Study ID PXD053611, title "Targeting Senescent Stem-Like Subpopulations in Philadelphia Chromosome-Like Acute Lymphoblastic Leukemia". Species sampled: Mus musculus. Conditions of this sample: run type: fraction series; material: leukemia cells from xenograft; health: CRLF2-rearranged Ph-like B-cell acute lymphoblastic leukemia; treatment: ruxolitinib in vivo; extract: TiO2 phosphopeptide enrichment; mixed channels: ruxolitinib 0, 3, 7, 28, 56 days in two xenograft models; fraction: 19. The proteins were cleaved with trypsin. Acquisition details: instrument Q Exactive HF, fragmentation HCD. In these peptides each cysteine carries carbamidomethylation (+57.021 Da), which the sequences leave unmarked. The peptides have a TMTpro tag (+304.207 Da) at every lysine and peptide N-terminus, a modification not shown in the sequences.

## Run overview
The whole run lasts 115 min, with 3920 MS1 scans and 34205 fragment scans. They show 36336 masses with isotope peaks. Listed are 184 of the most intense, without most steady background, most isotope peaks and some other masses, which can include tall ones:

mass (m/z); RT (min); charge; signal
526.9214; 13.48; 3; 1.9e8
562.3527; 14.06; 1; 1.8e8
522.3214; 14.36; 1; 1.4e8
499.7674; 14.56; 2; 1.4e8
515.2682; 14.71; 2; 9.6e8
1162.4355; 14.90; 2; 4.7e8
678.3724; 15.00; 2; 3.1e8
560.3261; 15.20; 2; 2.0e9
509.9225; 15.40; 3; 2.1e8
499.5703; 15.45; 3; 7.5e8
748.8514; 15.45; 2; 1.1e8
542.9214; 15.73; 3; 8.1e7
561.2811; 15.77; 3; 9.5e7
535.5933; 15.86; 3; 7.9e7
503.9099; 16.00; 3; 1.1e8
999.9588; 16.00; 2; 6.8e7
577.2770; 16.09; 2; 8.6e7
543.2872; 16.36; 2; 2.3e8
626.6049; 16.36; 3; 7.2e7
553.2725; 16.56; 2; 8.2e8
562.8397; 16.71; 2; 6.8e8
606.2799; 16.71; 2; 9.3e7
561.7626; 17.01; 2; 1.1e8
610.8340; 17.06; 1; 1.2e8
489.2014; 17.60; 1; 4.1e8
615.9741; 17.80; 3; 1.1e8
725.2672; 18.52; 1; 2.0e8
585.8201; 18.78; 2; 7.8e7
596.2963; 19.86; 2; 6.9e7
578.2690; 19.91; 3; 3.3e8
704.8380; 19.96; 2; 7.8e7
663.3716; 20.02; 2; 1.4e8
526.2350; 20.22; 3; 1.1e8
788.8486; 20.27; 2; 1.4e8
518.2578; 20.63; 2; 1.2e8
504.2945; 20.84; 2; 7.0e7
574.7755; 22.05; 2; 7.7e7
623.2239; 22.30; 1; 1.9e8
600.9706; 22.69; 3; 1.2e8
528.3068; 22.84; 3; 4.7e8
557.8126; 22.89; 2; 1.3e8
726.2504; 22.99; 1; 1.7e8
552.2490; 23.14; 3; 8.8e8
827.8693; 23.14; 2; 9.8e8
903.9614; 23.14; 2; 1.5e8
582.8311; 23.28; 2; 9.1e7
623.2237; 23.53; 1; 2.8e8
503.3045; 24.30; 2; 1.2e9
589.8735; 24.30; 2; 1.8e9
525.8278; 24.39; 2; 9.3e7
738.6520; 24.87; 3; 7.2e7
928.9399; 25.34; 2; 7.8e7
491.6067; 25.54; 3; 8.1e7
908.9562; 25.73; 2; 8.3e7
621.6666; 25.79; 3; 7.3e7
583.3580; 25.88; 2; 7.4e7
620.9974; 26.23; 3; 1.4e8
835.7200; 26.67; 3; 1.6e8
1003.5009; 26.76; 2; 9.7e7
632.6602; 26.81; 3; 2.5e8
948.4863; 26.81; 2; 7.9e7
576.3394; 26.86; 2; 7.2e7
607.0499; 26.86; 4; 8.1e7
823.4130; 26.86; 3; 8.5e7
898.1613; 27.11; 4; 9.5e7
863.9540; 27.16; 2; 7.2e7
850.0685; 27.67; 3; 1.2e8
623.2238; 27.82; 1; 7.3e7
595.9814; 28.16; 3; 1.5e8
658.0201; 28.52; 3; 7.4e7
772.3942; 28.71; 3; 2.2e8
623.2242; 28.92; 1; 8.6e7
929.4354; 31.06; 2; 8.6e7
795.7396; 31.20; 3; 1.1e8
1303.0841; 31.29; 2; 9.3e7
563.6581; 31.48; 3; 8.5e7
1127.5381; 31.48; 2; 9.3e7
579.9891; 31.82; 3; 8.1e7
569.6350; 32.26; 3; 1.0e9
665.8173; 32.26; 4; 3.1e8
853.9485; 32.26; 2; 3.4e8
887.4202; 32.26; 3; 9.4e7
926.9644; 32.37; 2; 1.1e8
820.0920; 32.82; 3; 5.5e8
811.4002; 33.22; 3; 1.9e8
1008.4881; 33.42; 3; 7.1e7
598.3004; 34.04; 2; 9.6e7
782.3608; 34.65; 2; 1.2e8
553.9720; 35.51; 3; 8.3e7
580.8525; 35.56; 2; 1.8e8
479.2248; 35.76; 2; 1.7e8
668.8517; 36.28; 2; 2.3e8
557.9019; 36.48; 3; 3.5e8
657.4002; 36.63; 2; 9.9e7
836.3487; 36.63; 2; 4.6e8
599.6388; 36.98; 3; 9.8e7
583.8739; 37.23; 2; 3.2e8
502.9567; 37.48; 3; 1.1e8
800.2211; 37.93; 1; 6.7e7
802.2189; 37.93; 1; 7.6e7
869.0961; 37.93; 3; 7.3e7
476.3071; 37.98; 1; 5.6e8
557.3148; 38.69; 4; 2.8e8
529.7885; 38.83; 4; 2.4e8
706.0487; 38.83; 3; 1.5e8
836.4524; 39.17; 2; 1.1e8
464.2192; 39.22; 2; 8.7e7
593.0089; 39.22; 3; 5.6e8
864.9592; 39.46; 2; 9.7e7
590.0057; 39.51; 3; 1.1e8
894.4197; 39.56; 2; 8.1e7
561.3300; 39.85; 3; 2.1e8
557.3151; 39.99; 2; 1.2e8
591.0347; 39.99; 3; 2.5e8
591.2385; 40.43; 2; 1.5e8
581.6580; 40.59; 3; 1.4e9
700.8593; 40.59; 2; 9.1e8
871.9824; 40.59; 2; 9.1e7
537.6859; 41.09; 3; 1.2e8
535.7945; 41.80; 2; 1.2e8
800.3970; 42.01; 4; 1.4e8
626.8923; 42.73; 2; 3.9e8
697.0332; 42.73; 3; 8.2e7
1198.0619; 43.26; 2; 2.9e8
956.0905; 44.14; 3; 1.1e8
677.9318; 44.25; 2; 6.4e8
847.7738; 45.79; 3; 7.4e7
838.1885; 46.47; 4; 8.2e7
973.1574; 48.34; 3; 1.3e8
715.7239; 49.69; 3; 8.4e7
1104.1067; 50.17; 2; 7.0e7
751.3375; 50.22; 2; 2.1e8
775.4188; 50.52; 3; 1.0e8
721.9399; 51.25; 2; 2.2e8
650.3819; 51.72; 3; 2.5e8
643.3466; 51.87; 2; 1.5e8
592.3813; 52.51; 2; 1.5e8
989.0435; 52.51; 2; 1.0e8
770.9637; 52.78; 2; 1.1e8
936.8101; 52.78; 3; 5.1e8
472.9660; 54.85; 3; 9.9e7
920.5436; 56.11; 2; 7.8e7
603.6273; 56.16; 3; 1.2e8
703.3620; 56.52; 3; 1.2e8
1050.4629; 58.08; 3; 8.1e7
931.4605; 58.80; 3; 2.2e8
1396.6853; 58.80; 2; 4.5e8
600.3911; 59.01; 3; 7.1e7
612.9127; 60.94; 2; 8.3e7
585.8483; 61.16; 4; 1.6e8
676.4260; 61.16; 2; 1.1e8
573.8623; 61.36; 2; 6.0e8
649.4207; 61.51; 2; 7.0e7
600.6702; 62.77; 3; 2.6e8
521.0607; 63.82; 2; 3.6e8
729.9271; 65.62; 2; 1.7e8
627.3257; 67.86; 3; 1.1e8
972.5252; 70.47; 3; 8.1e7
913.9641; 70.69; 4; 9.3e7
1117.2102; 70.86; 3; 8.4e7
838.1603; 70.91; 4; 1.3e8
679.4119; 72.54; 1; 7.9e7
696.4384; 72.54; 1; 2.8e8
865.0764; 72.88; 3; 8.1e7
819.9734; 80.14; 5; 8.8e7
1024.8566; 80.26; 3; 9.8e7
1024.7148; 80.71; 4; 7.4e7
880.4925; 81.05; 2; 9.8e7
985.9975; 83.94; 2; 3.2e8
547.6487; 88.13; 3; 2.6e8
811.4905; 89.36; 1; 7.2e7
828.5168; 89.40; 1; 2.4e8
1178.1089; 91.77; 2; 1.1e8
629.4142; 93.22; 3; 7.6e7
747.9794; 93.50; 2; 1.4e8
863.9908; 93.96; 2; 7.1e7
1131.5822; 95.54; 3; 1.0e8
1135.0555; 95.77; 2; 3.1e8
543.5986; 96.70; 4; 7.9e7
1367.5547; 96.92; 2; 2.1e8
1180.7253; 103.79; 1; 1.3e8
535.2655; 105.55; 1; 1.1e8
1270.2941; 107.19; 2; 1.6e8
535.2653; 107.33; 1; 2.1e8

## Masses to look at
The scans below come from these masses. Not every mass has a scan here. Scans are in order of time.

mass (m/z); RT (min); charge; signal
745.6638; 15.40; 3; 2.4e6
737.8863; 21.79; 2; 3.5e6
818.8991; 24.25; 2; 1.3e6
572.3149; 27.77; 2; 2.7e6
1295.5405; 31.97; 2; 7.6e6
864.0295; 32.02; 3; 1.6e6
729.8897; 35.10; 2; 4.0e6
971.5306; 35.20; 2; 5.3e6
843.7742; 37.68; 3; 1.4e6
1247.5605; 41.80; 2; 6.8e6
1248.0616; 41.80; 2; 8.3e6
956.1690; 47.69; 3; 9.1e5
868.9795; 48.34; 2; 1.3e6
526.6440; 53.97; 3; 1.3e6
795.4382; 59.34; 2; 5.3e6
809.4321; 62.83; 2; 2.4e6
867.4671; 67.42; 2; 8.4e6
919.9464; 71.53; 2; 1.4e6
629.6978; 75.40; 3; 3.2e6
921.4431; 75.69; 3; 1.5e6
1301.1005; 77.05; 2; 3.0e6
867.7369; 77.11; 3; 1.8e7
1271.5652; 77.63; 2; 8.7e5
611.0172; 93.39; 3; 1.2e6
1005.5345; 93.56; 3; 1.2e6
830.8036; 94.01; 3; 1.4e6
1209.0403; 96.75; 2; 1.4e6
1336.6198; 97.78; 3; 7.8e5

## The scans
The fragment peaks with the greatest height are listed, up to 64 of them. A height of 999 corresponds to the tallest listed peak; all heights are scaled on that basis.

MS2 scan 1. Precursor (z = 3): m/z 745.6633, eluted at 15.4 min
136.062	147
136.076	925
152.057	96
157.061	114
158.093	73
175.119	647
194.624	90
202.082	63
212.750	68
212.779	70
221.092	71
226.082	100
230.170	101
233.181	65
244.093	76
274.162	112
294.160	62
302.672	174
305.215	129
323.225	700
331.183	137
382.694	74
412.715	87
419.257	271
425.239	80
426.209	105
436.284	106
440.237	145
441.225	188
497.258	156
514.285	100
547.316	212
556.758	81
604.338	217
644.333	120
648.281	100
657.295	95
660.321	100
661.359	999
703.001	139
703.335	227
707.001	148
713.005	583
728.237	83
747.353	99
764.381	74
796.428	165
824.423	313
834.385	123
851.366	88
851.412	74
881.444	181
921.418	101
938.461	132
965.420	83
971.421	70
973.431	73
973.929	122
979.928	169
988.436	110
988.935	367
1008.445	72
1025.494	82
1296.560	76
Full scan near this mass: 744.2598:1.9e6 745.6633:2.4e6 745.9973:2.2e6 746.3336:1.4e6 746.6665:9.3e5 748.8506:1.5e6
Explained peaks:
136.08: imm. Y
158.09: y1-NH3
175.12: y1
194.62: y3++
202.08: GGS internal
221.09: GY internal
305.22: cleaved tag
382.69: y7-H3PO4++
419.26: b1
426.21: y8-H3PO4++
514.29: y5-H3PO4
547.32: b2
556.76: y11-H3PO4++
604.34: b3
644.33: b4-NH3
657.30: y14-H3PO4++
661.36: b4
713.01: prec-H3PO4+++
764.38: y7-H3PO4
796.43: a5
824.42: b5
851.41: y8-H3PO4
881.44: b6
938.46: b7
1025.49: b8
First choice: NQGGYGGSSSSSSYGS[Phospho]GRR [fair, 80%]; else NQGGYGGSSSSSS[Phospho]YGSGRR [speculative, 15%]

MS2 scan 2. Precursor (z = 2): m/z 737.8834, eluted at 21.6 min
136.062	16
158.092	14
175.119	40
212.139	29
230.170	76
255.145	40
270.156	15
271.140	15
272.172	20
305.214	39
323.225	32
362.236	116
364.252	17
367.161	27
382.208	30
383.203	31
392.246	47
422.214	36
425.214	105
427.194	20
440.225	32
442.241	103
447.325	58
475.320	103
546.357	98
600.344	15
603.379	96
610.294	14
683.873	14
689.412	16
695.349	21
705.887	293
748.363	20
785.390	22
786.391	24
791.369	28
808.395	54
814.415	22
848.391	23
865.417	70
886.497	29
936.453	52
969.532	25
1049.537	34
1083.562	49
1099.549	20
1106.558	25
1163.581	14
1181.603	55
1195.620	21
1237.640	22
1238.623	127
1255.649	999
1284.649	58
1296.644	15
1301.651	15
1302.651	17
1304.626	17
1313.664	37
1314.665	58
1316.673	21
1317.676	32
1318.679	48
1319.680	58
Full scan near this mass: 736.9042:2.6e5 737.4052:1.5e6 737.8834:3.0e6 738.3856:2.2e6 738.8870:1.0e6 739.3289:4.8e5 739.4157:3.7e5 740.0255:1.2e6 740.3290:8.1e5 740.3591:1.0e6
Explained peaks:
158.09: y1-NH3
175.12: y1
255.15: y2-NH3
272.17: y2
305.21: cleaved tag
362.24: b1
425.21: y4-NH3
442.24: y4
447.33: a2
475.32: b2
546.36: b3
603.38: b4
695.35: y7-CH4SO
705.89: prec-CH4SO++
808.40: y8-CH4SO
865.42: y9-CH4SO
886.50: b7
936.45: y10-CH4SO
969.53: b8-CH4SO
1049.54: y11-CH4SO
First choice: GLAGP[Oxidation]P[Oxidation]GM[Oxidation]P[Oxidation]GPR [fair, 70%]

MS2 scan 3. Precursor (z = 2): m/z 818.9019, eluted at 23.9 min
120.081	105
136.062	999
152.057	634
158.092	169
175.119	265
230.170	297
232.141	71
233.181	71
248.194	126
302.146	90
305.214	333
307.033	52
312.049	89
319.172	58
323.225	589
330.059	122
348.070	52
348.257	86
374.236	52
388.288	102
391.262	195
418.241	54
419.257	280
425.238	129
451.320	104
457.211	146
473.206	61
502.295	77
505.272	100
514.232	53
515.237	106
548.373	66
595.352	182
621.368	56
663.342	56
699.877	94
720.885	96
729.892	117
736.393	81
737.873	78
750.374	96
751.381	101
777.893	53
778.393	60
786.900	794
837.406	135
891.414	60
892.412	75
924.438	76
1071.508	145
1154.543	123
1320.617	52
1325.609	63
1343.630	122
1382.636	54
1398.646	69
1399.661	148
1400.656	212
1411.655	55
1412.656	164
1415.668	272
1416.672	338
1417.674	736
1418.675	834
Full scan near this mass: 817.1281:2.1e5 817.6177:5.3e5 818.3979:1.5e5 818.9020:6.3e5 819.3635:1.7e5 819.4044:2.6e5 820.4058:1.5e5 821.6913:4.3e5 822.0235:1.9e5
Explained peaks:
120.08: imm. F
158.09: y1-NH3
175.12: y1
232.14: y2
302.15: y3-NH3
305.21: cleaved tag
319.17: y3
391.26: a1
418.24: y4
419.26: b1
502.30: b2-CH4SO
505.27: y5
663.34: y7
736.39: b4-CH4SO
750.37: y8
786.90: prec-CH4SO++
837.41: y9
924.44: y10
1071.51: y11
1154.54: y12-CH4SO
First choice: NM[Oxidation]FSSSGTSVSGR [firm, 99%]

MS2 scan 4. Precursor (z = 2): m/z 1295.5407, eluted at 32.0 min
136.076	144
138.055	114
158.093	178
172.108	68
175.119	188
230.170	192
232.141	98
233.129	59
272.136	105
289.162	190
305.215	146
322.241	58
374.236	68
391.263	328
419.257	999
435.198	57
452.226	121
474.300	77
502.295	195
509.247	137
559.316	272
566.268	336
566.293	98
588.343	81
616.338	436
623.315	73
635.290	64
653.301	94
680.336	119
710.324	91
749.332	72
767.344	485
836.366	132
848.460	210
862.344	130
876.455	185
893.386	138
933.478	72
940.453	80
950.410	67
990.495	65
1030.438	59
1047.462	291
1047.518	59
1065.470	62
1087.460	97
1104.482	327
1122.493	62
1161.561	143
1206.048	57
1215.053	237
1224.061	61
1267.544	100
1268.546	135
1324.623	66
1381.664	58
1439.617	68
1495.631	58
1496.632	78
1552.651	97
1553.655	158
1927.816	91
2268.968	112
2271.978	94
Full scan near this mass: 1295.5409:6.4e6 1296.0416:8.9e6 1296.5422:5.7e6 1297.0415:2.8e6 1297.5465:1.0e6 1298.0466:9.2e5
Explained peaks:
136.08: imm. Y
158.09: y1-NH3
175.12: y1
232.14: y2
272.14: y3-NH3
289.16: y3
305.22: cleaved tag
391.26: a1
419.26: b1
435.20: y4-NH3
452.23: y4
502.30: b2-CH4SO
509.25: y5
559.32: b3-CH4SO
566.27: y6
566.29: b2
616.34: b4-CH4SO
623.32: b3
635.29: y7-H2O
653.30: y7
680.34: b4
710.32: y8
749.33: y9-H2O
767.34: y9
836.37: y10-H3PO4
876.46: b6-CH4SO
893.39: y11-H3PO4
933.48: b7-CH4SO
940.45: b6
950.41: y12-H3PO4
990.50: b8-CH4SO
1047.46: y13-H3PO4
1047.52: b9-CH4SO
1104.48: y14-H3PO4
1161.56: b10-CH4SO
1267.54: y15-H3PO4
1268.55: y15-H3PO4 isotope
1324.62: b11-CH4SO
1495.63: y18-H3PO4
1496.63: y18-H3PO4 isotope
1552.65: y19-H3PO4
1553.66: y19-H3PO4 isotope
First choice: NM[Oxidation]GGPYGGGNYGPGGS[Phospho]GGSGGYGGR [good, 95%]

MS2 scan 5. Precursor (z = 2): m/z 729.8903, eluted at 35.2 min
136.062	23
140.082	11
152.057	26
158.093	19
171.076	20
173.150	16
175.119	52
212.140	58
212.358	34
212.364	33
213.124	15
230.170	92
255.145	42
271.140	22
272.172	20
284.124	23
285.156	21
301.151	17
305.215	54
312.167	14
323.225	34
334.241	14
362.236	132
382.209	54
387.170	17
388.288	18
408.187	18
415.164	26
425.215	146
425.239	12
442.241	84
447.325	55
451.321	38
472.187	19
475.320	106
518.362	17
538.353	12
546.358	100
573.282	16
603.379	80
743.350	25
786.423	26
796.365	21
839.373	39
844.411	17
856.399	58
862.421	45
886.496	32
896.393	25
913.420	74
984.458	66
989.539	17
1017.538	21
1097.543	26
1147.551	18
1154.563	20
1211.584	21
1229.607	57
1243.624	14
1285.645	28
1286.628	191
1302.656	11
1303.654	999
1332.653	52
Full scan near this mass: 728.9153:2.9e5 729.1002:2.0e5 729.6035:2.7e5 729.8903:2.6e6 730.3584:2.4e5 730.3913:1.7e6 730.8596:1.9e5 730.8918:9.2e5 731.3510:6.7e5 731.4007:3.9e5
Explained peaks:
158.09: y1-NH3
175.12: y1
255.15: y2-NH3
272.17: y2
284.12: GP[Oxidation]P[Oxidation] internal
305.22: cleaved tag
312.17: y3-NH3
334.24: a1
362.24: b1
415.16: P[Oxidation]P[Oxidation]GM internal
425.22: y4-NH3
442.24: y4
447.33: a2
472.19: P[Oxidation]GMP[Oxidation]G internal
475.32: b2
518.36: a3
546.36: b3
573.28: y5
603.38: b4
743.35: y7
839.37: y8-NH3
856.40: y8
886.50: b7
896.39: y9-NH3
913.42: y9
984.46: y10
989.54: a8
1017.54: b8
1097.54: y11
First choice: GLAGP[Oxidation]P[Oxidation]GMP[Oxidation]GPR [fair, 75%]

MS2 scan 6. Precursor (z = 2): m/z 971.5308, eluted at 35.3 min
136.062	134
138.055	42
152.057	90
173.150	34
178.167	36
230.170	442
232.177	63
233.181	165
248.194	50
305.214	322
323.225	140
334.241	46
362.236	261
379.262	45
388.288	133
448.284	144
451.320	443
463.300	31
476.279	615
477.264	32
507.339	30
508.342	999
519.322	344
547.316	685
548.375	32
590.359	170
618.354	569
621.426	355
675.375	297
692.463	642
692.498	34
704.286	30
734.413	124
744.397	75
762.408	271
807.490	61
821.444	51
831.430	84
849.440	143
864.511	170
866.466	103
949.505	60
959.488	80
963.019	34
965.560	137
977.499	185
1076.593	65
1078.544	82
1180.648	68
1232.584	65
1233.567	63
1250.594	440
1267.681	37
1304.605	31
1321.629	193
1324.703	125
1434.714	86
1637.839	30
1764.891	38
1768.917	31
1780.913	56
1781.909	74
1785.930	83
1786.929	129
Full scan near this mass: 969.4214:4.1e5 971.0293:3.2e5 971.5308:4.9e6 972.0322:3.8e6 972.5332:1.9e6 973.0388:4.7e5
Explained peaks:
305.21: cleaved tag
334.24: a1
362.24: b1
448.28: a2
451.32: y1
476.28: b2
508.34: y2
519.32: a3
547.32: b3
590.36: a4
618.35: b4
621.43: y3
675.38: b5
692.46: y4
734.41: a6
744.40: b6-H2O
762.41: b6
807.49: y5
821.44: a7
831.43: b7-H2O
849.44: b7
864.51: y6
949.51: a8
959.49: b8-H2O
963.02: prec-NH3++
965.56: y7
977.50: b8
1076.59: y8-NH3
1078.54: b9
1180.65: y9
1232.58: b11-H2O
1233.57: b11-NH3
1250.59: b11
1267.68: y10
1304.61: b12-NH3
1321.63: b12
1324.70: y11
1434.71: b13
First choice: GNAAGSSQTGDALGK [firm, 99%]

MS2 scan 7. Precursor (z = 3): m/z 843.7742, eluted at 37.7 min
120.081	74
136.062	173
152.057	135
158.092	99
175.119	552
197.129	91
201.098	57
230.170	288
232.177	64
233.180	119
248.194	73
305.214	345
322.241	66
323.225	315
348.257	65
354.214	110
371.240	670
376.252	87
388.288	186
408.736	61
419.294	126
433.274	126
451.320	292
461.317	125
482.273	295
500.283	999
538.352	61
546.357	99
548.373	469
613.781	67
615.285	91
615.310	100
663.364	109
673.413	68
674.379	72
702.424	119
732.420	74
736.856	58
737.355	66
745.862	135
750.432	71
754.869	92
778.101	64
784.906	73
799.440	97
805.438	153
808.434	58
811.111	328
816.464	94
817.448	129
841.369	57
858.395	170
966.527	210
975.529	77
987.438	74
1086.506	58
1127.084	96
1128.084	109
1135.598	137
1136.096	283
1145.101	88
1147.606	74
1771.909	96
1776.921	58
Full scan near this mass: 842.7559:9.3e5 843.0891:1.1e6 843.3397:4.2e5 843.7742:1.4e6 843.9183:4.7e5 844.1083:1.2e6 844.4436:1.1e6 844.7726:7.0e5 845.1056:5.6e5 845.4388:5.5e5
Explained peaks:
158.09: y1-NH3
175.12: y1
197.13: PV internal
305.21: cleaved tag
354.21: y3-NH3
371.24: y3
408.74: b5-H3PO4++
461.32: b1
482.27: y4-H2O
500.28: y4
615.31: y5
673.41: b7-H3PO4++
702.42: b4-H3PO4
808.43: y11++
811.11: prec-H3PO4+++
816.46: b5-H3PO4
841.37: y7-NH3
858.40: y7
966.53: b12-H3PO4++
987.44: y8
1086.51: y9
First choice: RTAS[Phospho]NPKVENEDEPVR [tentative, 50%]; else RT[Phospho]ASNPKVENEDEPVR [tentative, 50%]

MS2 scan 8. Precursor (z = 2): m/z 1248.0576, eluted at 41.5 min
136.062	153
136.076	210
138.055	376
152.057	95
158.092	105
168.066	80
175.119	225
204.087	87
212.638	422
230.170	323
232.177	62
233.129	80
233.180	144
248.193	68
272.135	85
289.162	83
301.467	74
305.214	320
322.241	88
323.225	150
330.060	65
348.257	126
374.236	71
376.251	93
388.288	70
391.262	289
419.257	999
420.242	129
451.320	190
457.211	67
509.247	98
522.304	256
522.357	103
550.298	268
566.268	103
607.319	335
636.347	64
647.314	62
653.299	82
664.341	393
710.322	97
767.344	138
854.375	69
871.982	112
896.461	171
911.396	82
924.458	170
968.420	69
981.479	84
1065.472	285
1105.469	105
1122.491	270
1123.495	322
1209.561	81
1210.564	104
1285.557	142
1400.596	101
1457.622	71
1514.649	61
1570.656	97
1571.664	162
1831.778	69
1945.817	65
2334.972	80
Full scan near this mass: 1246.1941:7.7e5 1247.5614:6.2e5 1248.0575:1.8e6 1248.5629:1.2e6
Compared with scan 4, the neutral mass is about 94.97 Da lighter. Recurring here: scan 4's b1, y1, y3, y5, y6, y7, y8 and y9.
Explained peaks:
136.08: imm. Y
158.09: y1-NH3
175.12: y1
272.14: y3-NH3
289.16: y3
305.21: cleaved tag
391.26: a1
419.26: b1
509.25: y5
522.30: a2
550.30: b2
566.27: y6
607.32: b3
636.35: a4
647.31: b4-NH3
653.30: y7
664.34: b4
710.32: y8
767.34: y9
854.38: y10
896.46: a6
911.40: y11
924.46: b6
968.42: y12
981.48: b7
1065.47: y13
1105.47: y14-NH3
1122.49: y14
1123.50: y14 isotope
1285.56: y15
1400.60: y16
1831.78: y21
1945.82: y23
First choice: NMGGPYGGGN[Deamidated]YGPGGSGGSGGYGGR [good, 95%]

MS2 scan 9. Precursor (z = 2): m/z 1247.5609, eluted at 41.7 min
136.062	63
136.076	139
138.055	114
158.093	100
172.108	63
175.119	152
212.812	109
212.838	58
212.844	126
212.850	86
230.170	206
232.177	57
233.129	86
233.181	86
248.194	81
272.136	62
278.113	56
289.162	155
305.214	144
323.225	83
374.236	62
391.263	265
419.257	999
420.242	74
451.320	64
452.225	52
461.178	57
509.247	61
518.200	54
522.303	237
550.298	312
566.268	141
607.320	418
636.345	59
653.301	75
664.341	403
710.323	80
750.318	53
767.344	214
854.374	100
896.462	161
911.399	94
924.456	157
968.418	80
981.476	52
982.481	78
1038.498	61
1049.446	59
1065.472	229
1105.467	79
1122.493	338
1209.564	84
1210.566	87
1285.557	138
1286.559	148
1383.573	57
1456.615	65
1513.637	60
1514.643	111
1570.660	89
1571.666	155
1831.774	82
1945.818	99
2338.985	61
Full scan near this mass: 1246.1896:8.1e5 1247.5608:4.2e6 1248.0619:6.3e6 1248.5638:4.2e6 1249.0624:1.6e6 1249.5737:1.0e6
Relative to scan 8, this peptide measures about 0.99 Da lighter. The peaks in common include that scan's y8, y9, y10, y11, y12, y13, y14 and y15.
Explained peaks:
136.08: imm. Y
158.09: y1-NH3
175.12: y1
272.14: y3-NH3
278.11: NY internal
289.16: y3
305.21: cleaved tag
391.26: a1
419.26: b1
452.23: y4
509.25: y5
522.30: a2
550.30: b2
566.27: y6
607.32: b3
636.35: a4
653.30: y7
664.34: b4
710.32: y8
750.32: y9-NH3
767.34: y9
854.37: y10
896.46: a6
911.40: y11
924.46: b6
968.42: y12
981.48: b7
1038.50: b8
1065.47: y13
1105.47: y14-NH3
1122.49: y14
1209.56: b10
1210.57: b10 isotope
1285.56: y15
1286.56: y15 isotope
1456.62: y17
1513.64: y18
1570.66: y19
1571.67: y19 isotope
First choice: NMGGPYGGGNYGPGGSGGSGGYGGR [firm, 99%]

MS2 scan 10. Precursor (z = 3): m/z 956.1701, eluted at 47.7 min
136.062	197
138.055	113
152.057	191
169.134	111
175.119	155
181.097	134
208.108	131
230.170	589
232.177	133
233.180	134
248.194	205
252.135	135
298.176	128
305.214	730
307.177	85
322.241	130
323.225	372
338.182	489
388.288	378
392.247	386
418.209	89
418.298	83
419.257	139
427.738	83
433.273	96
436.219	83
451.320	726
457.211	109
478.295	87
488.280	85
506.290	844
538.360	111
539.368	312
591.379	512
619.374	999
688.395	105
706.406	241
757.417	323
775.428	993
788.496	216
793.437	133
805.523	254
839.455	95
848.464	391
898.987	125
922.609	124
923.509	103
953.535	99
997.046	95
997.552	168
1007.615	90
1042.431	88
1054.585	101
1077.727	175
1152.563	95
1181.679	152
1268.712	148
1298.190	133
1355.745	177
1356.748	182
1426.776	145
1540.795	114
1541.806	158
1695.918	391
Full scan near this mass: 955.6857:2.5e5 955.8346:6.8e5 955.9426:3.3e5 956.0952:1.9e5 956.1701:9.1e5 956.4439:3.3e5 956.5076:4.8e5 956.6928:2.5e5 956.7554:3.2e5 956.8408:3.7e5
Explained peaks:
298.18: PVT internal
305.21: cleaved tag
392.25: b1
451.32: y1
478.30: a2
488.28: b2-H2O
506.29: b2
591.38: a3
619.37: b3
688.40: b4-H2O
706.41: b4
775.43: b5-H3PO4
788.50: y4-NH3
805.52: y4
839.46: y14-H2O++
848.46: y14++
898.99: y15++
997.05: y17++
997.55: y17++ isotope
1007.62: y6
1152.56: b8-H2O
1181.68: y8
1268.71: y9
1355.75: y10
1356.75: y10 isotope
1426.78: y11
1695.92: y14
First choice: SNISS[Phospho]PVTPTAASSSSTTPTRK picked at isotope +1 [good, 95%]

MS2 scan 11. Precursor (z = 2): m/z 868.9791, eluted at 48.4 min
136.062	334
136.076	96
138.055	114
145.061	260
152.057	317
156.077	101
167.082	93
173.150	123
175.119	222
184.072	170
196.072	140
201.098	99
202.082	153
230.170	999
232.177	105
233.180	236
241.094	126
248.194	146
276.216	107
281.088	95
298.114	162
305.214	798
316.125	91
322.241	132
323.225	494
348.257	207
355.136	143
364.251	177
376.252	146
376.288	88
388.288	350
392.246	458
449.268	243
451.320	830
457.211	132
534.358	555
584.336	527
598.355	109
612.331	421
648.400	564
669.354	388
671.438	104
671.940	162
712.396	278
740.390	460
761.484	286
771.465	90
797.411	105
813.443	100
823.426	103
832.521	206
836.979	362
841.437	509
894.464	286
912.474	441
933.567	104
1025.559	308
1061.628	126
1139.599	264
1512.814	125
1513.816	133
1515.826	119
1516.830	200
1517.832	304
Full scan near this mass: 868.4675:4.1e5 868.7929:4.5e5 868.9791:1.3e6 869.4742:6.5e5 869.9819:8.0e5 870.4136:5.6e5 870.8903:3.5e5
Explained peaks:
136.08: imm. Y
305.21: cleaved tag
364.25: a1
392.25: b1
449.27: b2
451.32: y1
534.36: y2-CH4SO
584.34: a3
598.36: y2
612.33: b3
648.40: y3-CH4SO
669.35: b4
712.40: y3
740.39: b5
761.48: y4-CH4SO
813.44: a6
823.43: b6-H2O
832.52: y5-CH4SO
836.98: prec-CH4SO++
841.44: b6
894.46: b7-H2O
912.47: b7
933.57: y6-CH4SO
1025.56: b8
1061.63: y8-CH4SO
1139.60: b9
First choice: SGYGATALNM[Oxidation]K [firm, 99%]

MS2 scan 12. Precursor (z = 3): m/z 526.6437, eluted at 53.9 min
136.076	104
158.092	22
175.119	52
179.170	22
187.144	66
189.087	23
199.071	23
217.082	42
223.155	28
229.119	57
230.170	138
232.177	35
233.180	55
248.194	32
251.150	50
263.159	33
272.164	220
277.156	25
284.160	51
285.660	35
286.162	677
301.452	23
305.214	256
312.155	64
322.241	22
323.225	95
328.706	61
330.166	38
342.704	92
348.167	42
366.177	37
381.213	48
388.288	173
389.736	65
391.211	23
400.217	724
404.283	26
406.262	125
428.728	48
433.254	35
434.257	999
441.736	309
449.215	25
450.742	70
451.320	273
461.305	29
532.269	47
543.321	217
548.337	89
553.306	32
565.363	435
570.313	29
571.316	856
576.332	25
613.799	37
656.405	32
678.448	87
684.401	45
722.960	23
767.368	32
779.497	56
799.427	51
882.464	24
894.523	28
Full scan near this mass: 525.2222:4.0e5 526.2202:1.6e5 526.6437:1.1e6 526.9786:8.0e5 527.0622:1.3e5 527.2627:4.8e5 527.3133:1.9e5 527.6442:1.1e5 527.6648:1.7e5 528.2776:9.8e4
Explained peaks:
189.09: DT-CO internal
199.07: DT-H2O internal
217.08: DT internal
223.16: HL-CO internal
229.12: LD internal
251.15: HL internal
277.16: b2-H2O++
286.16: b2++
305.21: cleaved tag
312.16: LDT-H2O internal
330.17: LDT internal
342.70: b3++
366.18: HLD internal
391.21: b4-H2O++
400.22: b4++
406.26: a1
434.26: b1
441.74: b5-H2O++
450.74: b5++
451.32: y1
543.32: a2
548.34: y2-NH3
553.31: b2-H2O
565.36: y2
571.32: b2
656.41: a3
678.45: y3
684.40: b3
779.50: y4
799.43: b4
882.46: b5-H2O
894.52: y5
First choice: EHLDTLNK [firm, 99%]

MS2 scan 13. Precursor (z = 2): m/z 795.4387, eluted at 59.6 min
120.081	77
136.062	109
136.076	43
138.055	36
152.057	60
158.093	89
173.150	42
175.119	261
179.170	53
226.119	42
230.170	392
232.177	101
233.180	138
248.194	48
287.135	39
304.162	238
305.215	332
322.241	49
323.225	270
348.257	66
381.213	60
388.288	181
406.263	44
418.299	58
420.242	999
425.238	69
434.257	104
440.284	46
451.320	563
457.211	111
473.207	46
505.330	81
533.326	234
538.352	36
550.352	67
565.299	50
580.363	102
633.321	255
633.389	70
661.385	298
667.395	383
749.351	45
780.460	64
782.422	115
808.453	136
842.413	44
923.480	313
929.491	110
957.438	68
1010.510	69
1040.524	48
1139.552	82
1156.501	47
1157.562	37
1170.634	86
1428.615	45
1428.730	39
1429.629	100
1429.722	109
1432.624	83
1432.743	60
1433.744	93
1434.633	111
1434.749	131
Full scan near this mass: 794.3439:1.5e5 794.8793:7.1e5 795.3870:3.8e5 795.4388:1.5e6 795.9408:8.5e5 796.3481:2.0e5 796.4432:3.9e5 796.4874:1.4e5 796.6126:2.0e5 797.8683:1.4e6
Explained peaks:
120.08: imm. F
305.22: cleaved tag
420.24: b1
451.32: y1
505.33: a2
533.33: b2
580.36: y2
633.39: a3
661.39: b3
667.40: y3
780.46: a4
782.42: y4
808.45: b4
923.48: b5
929.49: y5
1010.51: b6
1040.52: y6-NH3
1139.55: b7
1170.63: y7
First choice: DIQFDSEK [firm, 99%]

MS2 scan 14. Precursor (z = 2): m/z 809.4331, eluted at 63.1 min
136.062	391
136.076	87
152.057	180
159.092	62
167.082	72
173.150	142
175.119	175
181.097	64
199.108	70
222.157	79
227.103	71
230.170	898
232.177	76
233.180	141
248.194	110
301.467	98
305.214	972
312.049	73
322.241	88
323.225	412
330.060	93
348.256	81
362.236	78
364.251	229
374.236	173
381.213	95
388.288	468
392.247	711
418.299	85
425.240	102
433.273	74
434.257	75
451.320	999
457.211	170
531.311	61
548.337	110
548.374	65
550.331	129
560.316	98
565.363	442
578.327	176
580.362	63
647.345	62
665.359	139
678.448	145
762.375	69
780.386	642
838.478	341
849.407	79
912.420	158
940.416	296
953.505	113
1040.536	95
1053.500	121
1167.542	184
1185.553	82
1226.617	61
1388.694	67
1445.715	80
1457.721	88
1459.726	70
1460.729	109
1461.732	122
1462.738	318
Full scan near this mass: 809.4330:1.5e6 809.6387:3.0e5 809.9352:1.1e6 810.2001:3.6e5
Explained peaks:
159.09: imm. W
305.21: cleaved tag
364.25: a1
392.25: b1
451.32: y1
548.34: y2-NH3
550.33: a2
560.32: b2-H2O
565.36: y2
578.33: b2
647.35: b3-H2O
665.36: b3
678.45: y3
762.38: b4-H2O
780.39: b4
838.48: y4
912.42: a5
940.42: b5
953.51: y5
1040.54: y6
1053.50: b6
1167.54: b7
1226.62: y7
First choice: SWSDCLNK [firm, 99%]

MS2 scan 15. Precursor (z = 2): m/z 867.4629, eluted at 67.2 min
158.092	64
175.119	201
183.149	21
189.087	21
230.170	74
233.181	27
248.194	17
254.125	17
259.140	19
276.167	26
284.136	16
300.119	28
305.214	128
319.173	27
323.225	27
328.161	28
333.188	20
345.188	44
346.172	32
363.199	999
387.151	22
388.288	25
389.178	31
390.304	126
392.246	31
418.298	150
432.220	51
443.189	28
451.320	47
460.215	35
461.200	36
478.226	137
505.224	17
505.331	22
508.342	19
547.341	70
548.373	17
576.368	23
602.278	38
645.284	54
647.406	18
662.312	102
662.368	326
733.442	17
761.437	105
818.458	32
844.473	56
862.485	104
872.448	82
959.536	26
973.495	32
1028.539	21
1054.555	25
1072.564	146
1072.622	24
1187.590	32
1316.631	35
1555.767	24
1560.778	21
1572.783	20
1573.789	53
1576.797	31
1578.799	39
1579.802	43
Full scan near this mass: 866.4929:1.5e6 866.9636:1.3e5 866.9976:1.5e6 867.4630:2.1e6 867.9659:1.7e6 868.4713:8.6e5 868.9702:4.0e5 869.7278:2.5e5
Explained peaks:
158.09: y1-NH3
175.12: y1
189.09: ST internal
259.14: y2-NH3
276.17: y2
300.12: PSD internal
305.21: cleaved tag
345.19: y3-H2O
346.17: y3-NH3
363.20: y3
387.15: PSDS internal
390.30: a1
418.30: b1
460.22: y4-H2O
461.20: y4-NH3
478.23: y4
547.34: b2
645.28: y6-NH3
662.31: y6
662.37: b3
733.44: a4
761.44: b4
844.47: b5-H2O
862.49: b5
872.45: y8
959.54: b6
973.50: y9
1054.56: y10-H2O
1072.56: y10
1072.62: b7
1187.59: y11
1316.63: y12
First choice: IEDVTPIPSDSTR [firm, 99%]

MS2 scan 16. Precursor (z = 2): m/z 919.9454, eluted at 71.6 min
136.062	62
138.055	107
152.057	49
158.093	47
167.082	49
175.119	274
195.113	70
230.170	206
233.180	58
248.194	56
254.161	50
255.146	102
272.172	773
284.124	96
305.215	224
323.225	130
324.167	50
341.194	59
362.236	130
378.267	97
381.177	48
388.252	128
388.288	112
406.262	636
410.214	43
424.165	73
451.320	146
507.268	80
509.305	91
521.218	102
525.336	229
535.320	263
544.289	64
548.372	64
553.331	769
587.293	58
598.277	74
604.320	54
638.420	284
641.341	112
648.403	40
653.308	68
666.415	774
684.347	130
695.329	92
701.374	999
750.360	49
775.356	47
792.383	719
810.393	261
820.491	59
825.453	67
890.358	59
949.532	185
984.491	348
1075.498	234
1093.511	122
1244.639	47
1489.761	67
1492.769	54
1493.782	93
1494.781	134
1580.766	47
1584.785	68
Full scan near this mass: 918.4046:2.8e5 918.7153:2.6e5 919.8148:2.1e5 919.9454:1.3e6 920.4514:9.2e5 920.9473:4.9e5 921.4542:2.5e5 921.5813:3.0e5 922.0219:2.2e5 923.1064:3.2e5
Explained peaks:
158.09: y1-NH3
175.12: y1
195.11: PP internal
254.16: y2-H2O
255.15: y2-NH3
272.17: y2
284.12: PGE internal
305.22: cleaved tag
341.19: y3-H3PO4
378.27: a1
381.18: PGEP internal
406.26: b1
525.34: a2
535.32: b2-H2O
553.33: b2
598.28: y5-H3PO4
638.42: a3
648.40: b3-H2O
666.42: b3
695.33: y6-H3PO4
792.38: y7-H3PO4
820.49: b5
890.36: y7
949.53: b6
1075.50: y10-H3PO4
First choice: TFLPGEPPPCS[Phospho]PR [firm, 99%]

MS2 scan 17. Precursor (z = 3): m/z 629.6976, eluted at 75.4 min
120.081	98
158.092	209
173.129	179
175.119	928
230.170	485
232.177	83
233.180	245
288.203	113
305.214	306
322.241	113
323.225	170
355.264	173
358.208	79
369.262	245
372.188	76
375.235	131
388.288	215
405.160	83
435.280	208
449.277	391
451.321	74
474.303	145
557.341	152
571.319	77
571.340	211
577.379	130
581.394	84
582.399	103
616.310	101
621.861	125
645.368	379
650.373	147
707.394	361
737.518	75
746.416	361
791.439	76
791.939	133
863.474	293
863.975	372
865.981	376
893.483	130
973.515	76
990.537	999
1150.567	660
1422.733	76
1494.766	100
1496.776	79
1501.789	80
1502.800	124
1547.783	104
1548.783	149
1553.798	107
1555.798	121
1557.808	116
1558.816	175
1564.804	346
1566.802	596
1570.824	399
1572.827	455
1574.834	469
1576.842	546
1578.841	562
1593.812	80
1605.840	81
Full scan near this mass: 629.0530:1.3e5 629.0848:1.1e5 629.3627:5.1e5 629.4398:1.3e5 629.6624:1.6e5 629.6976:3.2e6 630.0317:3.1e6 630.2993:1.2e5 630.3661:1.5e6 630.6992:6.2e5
Explained peaks:
120.08: imm. F
158.09: y1-NH3
175.12: y1
288.20: y2
305.21: cleaved tag
358.21: y3-NH3
369.26: b1++
372.19: TGNV internal
375.24: y3
405.16: CPF internal
449.28: b2++
474.30: y4
571.32: y5-NH3
571.34: b4++
616.31: PFTGNV internal
621.86: b5++
645.37: y6
650.37: b6++
707.39: b7++
737.52: b1
746.42: y7
791.44: b9-H2O++
791.94: b9-H2O++ isotope
893.48: y8
973.52: y9-NH3
990.54: y9
1150.57: y10
First choice: KCPFTGNVSIR [firm, 99%]

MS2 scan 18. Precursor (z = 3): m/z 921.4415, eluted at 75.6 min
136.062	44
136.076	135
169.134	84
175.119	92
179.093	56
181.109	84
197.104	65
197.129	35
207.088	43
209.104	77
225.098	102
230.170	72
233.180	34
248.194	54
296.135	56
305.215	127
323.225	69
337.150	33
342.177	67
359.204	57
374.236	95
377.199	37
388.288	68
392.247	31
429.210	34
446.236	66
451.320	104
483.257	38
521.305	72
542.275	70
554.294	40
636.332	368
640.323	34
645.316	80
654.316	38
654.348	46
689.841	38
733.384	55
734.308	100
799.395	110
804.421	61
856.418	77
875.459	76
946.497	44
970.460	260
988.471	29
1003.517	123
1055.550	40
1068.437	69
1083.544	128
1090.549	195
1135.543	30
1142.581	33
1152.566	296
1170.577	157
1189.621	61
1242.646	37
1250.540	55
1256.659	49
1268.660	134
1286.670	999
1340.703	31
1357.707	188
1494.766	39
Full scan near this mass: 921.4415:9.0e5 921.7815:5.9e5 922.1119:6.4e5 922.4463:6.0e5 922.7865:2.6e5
Explained peaks: none made
First choice: no reliable match

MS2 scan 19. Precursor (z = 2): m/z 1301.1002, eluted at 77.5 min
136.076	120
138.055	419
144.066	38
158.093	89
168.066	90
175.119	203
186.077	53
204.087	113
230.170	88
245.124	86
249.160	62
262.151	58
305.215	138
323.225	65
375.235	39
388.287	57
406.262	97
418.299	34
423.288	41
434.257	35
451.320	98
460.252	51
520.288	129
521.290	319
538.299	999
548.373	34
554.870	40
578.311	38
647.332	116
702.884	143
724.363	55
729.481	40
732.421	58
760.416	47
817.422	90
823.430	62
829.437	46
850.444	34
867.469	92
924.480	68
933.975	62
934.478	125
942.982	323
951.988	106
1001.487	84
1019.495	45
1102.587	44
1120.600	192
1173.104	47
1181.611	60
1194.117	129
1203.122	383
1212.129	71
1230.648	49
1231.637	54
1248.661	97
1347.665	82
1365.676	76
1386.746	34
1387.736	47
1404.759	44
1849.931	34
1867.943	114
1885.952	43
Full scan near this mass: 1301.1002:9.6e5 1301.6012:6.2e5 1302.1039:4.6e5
Explained peaks:
136.08: imm. Y
158.09: y1-NH3
175.12: y1
245.12: y2-NH3
262.15: y2
305.22: cleaved tag
375.24: y3
406.26: b1
520.29: y4-H2O
521.29: b2
538.30: y4
578.31: b3
647.33: b4-H3PO4
702.88: y12++
724.36: y6
760.42: b5-H3PO4
823.43: y7
924.48: y8
1102.59: y10-H2O
1120.60: y10
1230.65: y11-H2O
1231.64: y11-NH3
1248.66: y11
1386.75: y12-H2O
1387.74: y12-NH3
1404.76: y12
First choice: TDGS[Phospho]IS[Phospho]GDRQPVTVADYISR [firm, 99%]

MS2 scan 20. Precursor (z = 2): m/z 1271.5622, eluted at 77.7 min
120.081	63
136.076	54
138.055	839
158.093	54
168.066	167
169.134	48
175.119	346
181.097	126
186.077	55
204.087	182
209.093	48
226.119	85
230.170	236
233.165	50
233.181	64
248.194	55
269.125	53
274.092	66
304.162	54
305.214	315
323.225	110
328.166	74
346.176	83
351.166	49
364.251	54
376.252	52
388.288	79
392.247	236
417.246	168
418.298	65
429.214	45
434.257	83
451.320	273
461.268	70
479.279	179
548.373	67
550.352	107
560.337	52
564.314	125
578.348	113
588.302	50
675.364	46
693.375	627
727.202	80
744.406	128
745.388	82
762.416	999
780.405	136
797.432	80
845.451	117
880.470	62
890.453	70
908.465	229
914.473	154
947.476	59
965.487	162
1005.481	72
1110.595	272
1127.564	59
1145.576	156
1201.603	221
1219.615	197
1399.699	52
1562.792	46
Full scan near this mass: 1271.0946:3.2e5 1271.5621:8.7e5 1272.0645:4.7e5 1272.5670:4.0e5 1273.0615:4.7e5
Explained peaks:
120.08: imm. F
158.09: y1-NH3
175.12: y1
304.16: y2
305.21: cleaved tag
328.17: PTF-H2O internal
346.18: PTF internal
364.25: a1
392.25: b1
417.25: y3
461.27: b2-H2O
479.28: b2
550.35: a3
560.34: b3-H2O
564.31: y4
578.35: b3
588.30: PTFLE internal
675.36: b4-H2O
693.38: b4
744.41: y6-H2O
745.39: y6-NH3
762.42: y6
780.41: b5
845.45: y7-H3PO4
880.47: a6
890.45: b6-H2O
908.47: b6
947.48: b7-H2O
965.49: b7
1005.48: y8-H3PO4
1145.58: b9-H3PO4
1201.60: y10-H3PO4
First choice: SSVDSQGPT[Phospho]PVCT[Phospho]PTFLER [firm, 98%]

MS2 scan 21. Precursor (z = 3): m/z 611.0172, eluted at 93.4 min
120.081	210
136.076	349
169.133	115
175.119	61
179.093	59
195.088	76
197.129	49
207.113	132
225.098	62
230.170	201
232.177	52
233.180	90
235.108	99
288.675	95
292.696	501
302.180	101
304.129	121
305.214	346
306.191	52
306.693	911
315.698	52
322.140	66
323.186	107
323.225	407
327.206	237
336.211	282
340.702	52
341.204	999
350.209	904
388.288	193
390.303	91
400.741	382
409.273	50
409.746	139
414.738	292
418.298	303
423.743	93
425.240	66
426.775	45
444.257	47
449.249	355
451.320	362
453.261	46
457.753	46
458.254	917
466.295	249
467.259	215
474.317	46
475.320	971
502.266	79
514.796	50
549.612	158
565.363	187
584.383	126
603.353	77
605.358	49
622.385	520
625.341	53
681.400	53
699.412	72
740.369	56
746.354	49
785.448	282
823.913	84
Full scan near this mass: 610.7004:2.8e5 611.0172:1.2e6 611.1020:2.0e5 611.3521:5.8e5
Explained peaks:
120.08: imm. F
136.08: imm. Y
195.09: GH internal
207.11: SF-CO internal
225.10: HS internal
235.11: SF internal
304.13: SFS-H2O internal
305.21: cleaved tag
306.69: b3++
322.14: SFS internal
341.20: b4-H2O++
350.21: b4++
390.30: a1
414.74: b5-H2O++
418.30: b1
423.74: b5++
451.32: y1
458.25: b6-H2O++
467.26: b6++
475.32: b2
514.80: b7-H2O++
565.36: y2
584.38: a3
605.36: y3-NH3
622.39: y3
681.40: b4-H2O
699.41: b4
785.45: y4
First choice: LGHSFSLYGNK [firm, 99%]

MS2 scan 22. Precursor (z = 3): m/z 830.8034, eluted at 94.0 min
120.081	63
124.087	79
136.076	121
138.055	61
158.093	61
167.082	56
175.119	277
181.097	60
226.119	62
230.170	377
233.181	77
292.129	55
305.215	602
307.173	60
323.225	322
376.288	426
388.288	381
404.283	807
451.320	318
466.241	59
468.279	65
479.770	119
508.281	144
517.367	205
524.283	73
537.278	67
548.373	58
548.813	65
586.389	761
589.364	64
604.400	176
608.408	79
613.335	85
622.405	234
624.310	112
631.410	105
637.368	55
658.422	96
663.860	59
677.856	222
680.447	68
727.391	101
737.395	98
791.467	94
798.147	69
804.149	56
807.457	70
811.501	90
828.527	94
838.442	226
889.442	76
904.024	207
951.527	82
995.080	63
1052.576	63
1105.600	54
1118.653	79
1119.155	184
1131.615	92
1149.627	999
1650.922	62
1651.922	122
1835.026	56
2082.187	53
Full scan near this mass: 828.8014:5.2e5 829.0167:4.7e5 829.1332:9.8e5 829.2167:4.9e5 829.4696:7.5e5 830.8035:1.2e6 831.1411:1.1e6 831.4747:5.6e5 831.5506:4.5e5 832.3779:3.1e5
Explained peaks:
136.08: imm. Y
158.09: y1-NH3
175.12: y1
226.12: PQ internal
292.13: YQ internal
305.22: cleaved tag
376.29: a1
404.28: b1
466.24: y3
517.37: b2
537.28: y4
586.39: b3-H3PO4
622.41: b6-H3PO4++
624.31: y5
631.41: KPT internal
658.42: PQK internal
737.40: y6
791.47: y11++
798.15: prec-H3PO4+++
811.50: b5-H3PO4
828.53: b10-H3PO4++
838.44: y7
904.02: y13++
951.53: y8
995.08: y15-H3PO4++
1052.58: y9
1131.62: y10-H2O
1149.63: y10
First choice: VLS[Phospho]PQKPTITLSAYQR [firm, 99%]

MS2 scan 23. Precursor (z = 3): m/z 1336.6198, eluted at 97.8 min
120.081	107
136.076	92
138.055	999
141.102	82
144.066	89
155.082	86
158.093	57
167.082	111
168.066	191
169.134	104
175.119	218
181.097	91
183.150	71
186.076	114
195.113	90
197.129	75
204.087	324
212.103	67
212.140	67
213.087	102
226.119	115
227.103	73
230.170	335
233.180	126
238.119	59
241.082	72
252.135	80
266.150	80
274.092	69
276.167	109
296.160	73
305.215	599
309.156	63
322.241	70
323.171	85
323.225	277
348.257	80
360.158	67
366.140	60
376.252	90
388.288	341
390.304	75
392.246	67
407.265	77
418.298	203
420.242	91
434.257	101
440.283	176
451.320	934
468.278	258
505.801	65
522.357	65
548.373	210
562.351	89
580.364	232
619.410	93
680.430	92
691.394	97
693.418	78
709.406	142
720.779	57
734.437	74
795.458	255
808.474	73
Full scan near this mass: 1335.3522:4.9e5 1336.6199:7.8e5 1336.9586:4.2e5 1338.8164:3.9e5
Explained peaks: none made
First choice: no reliable match

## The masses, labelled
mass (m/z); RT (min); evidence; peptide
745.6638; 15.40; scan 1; NQGGYGGSSSSSSYGS[Phospho]GRR (site uncertain)
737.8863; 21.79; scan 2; GLAGP[Oxidation]P[Oxidation]GM[Oxidation]P[Oxidation]GPR (uncertain)
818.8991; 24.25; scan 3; NM[Oxidation]FSSSGTSVSGR
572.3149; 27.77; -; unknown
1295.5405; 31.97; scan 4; NM[Oxidation]GGPYGGGNYGPGGS[Phospho]GGSGGYGGR
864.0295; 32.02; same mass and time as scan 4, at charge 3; NM[Oxidation]GGPYGGGNYGPGGS[Phospho]GGSGGYGGR
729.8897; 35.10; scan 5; GLAGP[Oxidation]P[Oxidation]GMP[Oxidation]GPR (uncertain)
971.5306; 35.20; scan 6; GNAAGSSQTGDALGK
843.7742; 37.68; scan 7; RTAS[Phospho]NPKVENEDEPVR (site uncertain)
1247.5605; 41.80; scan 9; NMGGPYGGGNYGPGGSGGSGGYGGR
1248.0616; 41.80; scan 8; NMGGPYGGGN[Deamidated]YGPGGSGGSGGYGGR
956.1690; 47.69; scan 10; SNISS[Phospho]PVTPTAASSSSTTPTRK picked at isotope +1
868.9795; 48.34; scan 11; SGYGATALNM[Oxidation]K
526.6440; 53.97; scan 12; EHLDTLNK
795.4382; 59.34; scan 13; DIQFDSEK
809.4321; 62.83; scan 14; SWSDCLNK
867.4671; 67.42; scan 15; IEDVTPIPSDSTR
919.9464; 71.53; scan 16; TFLPGEPPPCS[Phospho]PR
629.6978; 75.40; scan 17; KCPFTGNVSIR
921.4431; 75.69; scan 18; unknown
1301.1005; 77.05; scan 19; TDGS[Phospho]IS[Phospho]GDRQPVTVADYISR
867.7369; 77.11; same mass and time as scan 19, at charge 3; TDGS[Phospho]IS[Phospho]GDRQPVTVADYISR
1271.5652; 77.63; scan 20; SSVDSQGPT[Phospho]PVCT[Phospho]PTFLER
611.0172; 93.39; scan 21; LGHSFSLYGNK
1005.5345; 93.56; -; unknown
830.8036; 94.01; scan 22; VLS[Phospho]PQKPTITLSAYQR
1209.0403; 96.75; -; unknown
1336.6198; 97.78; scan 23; unknown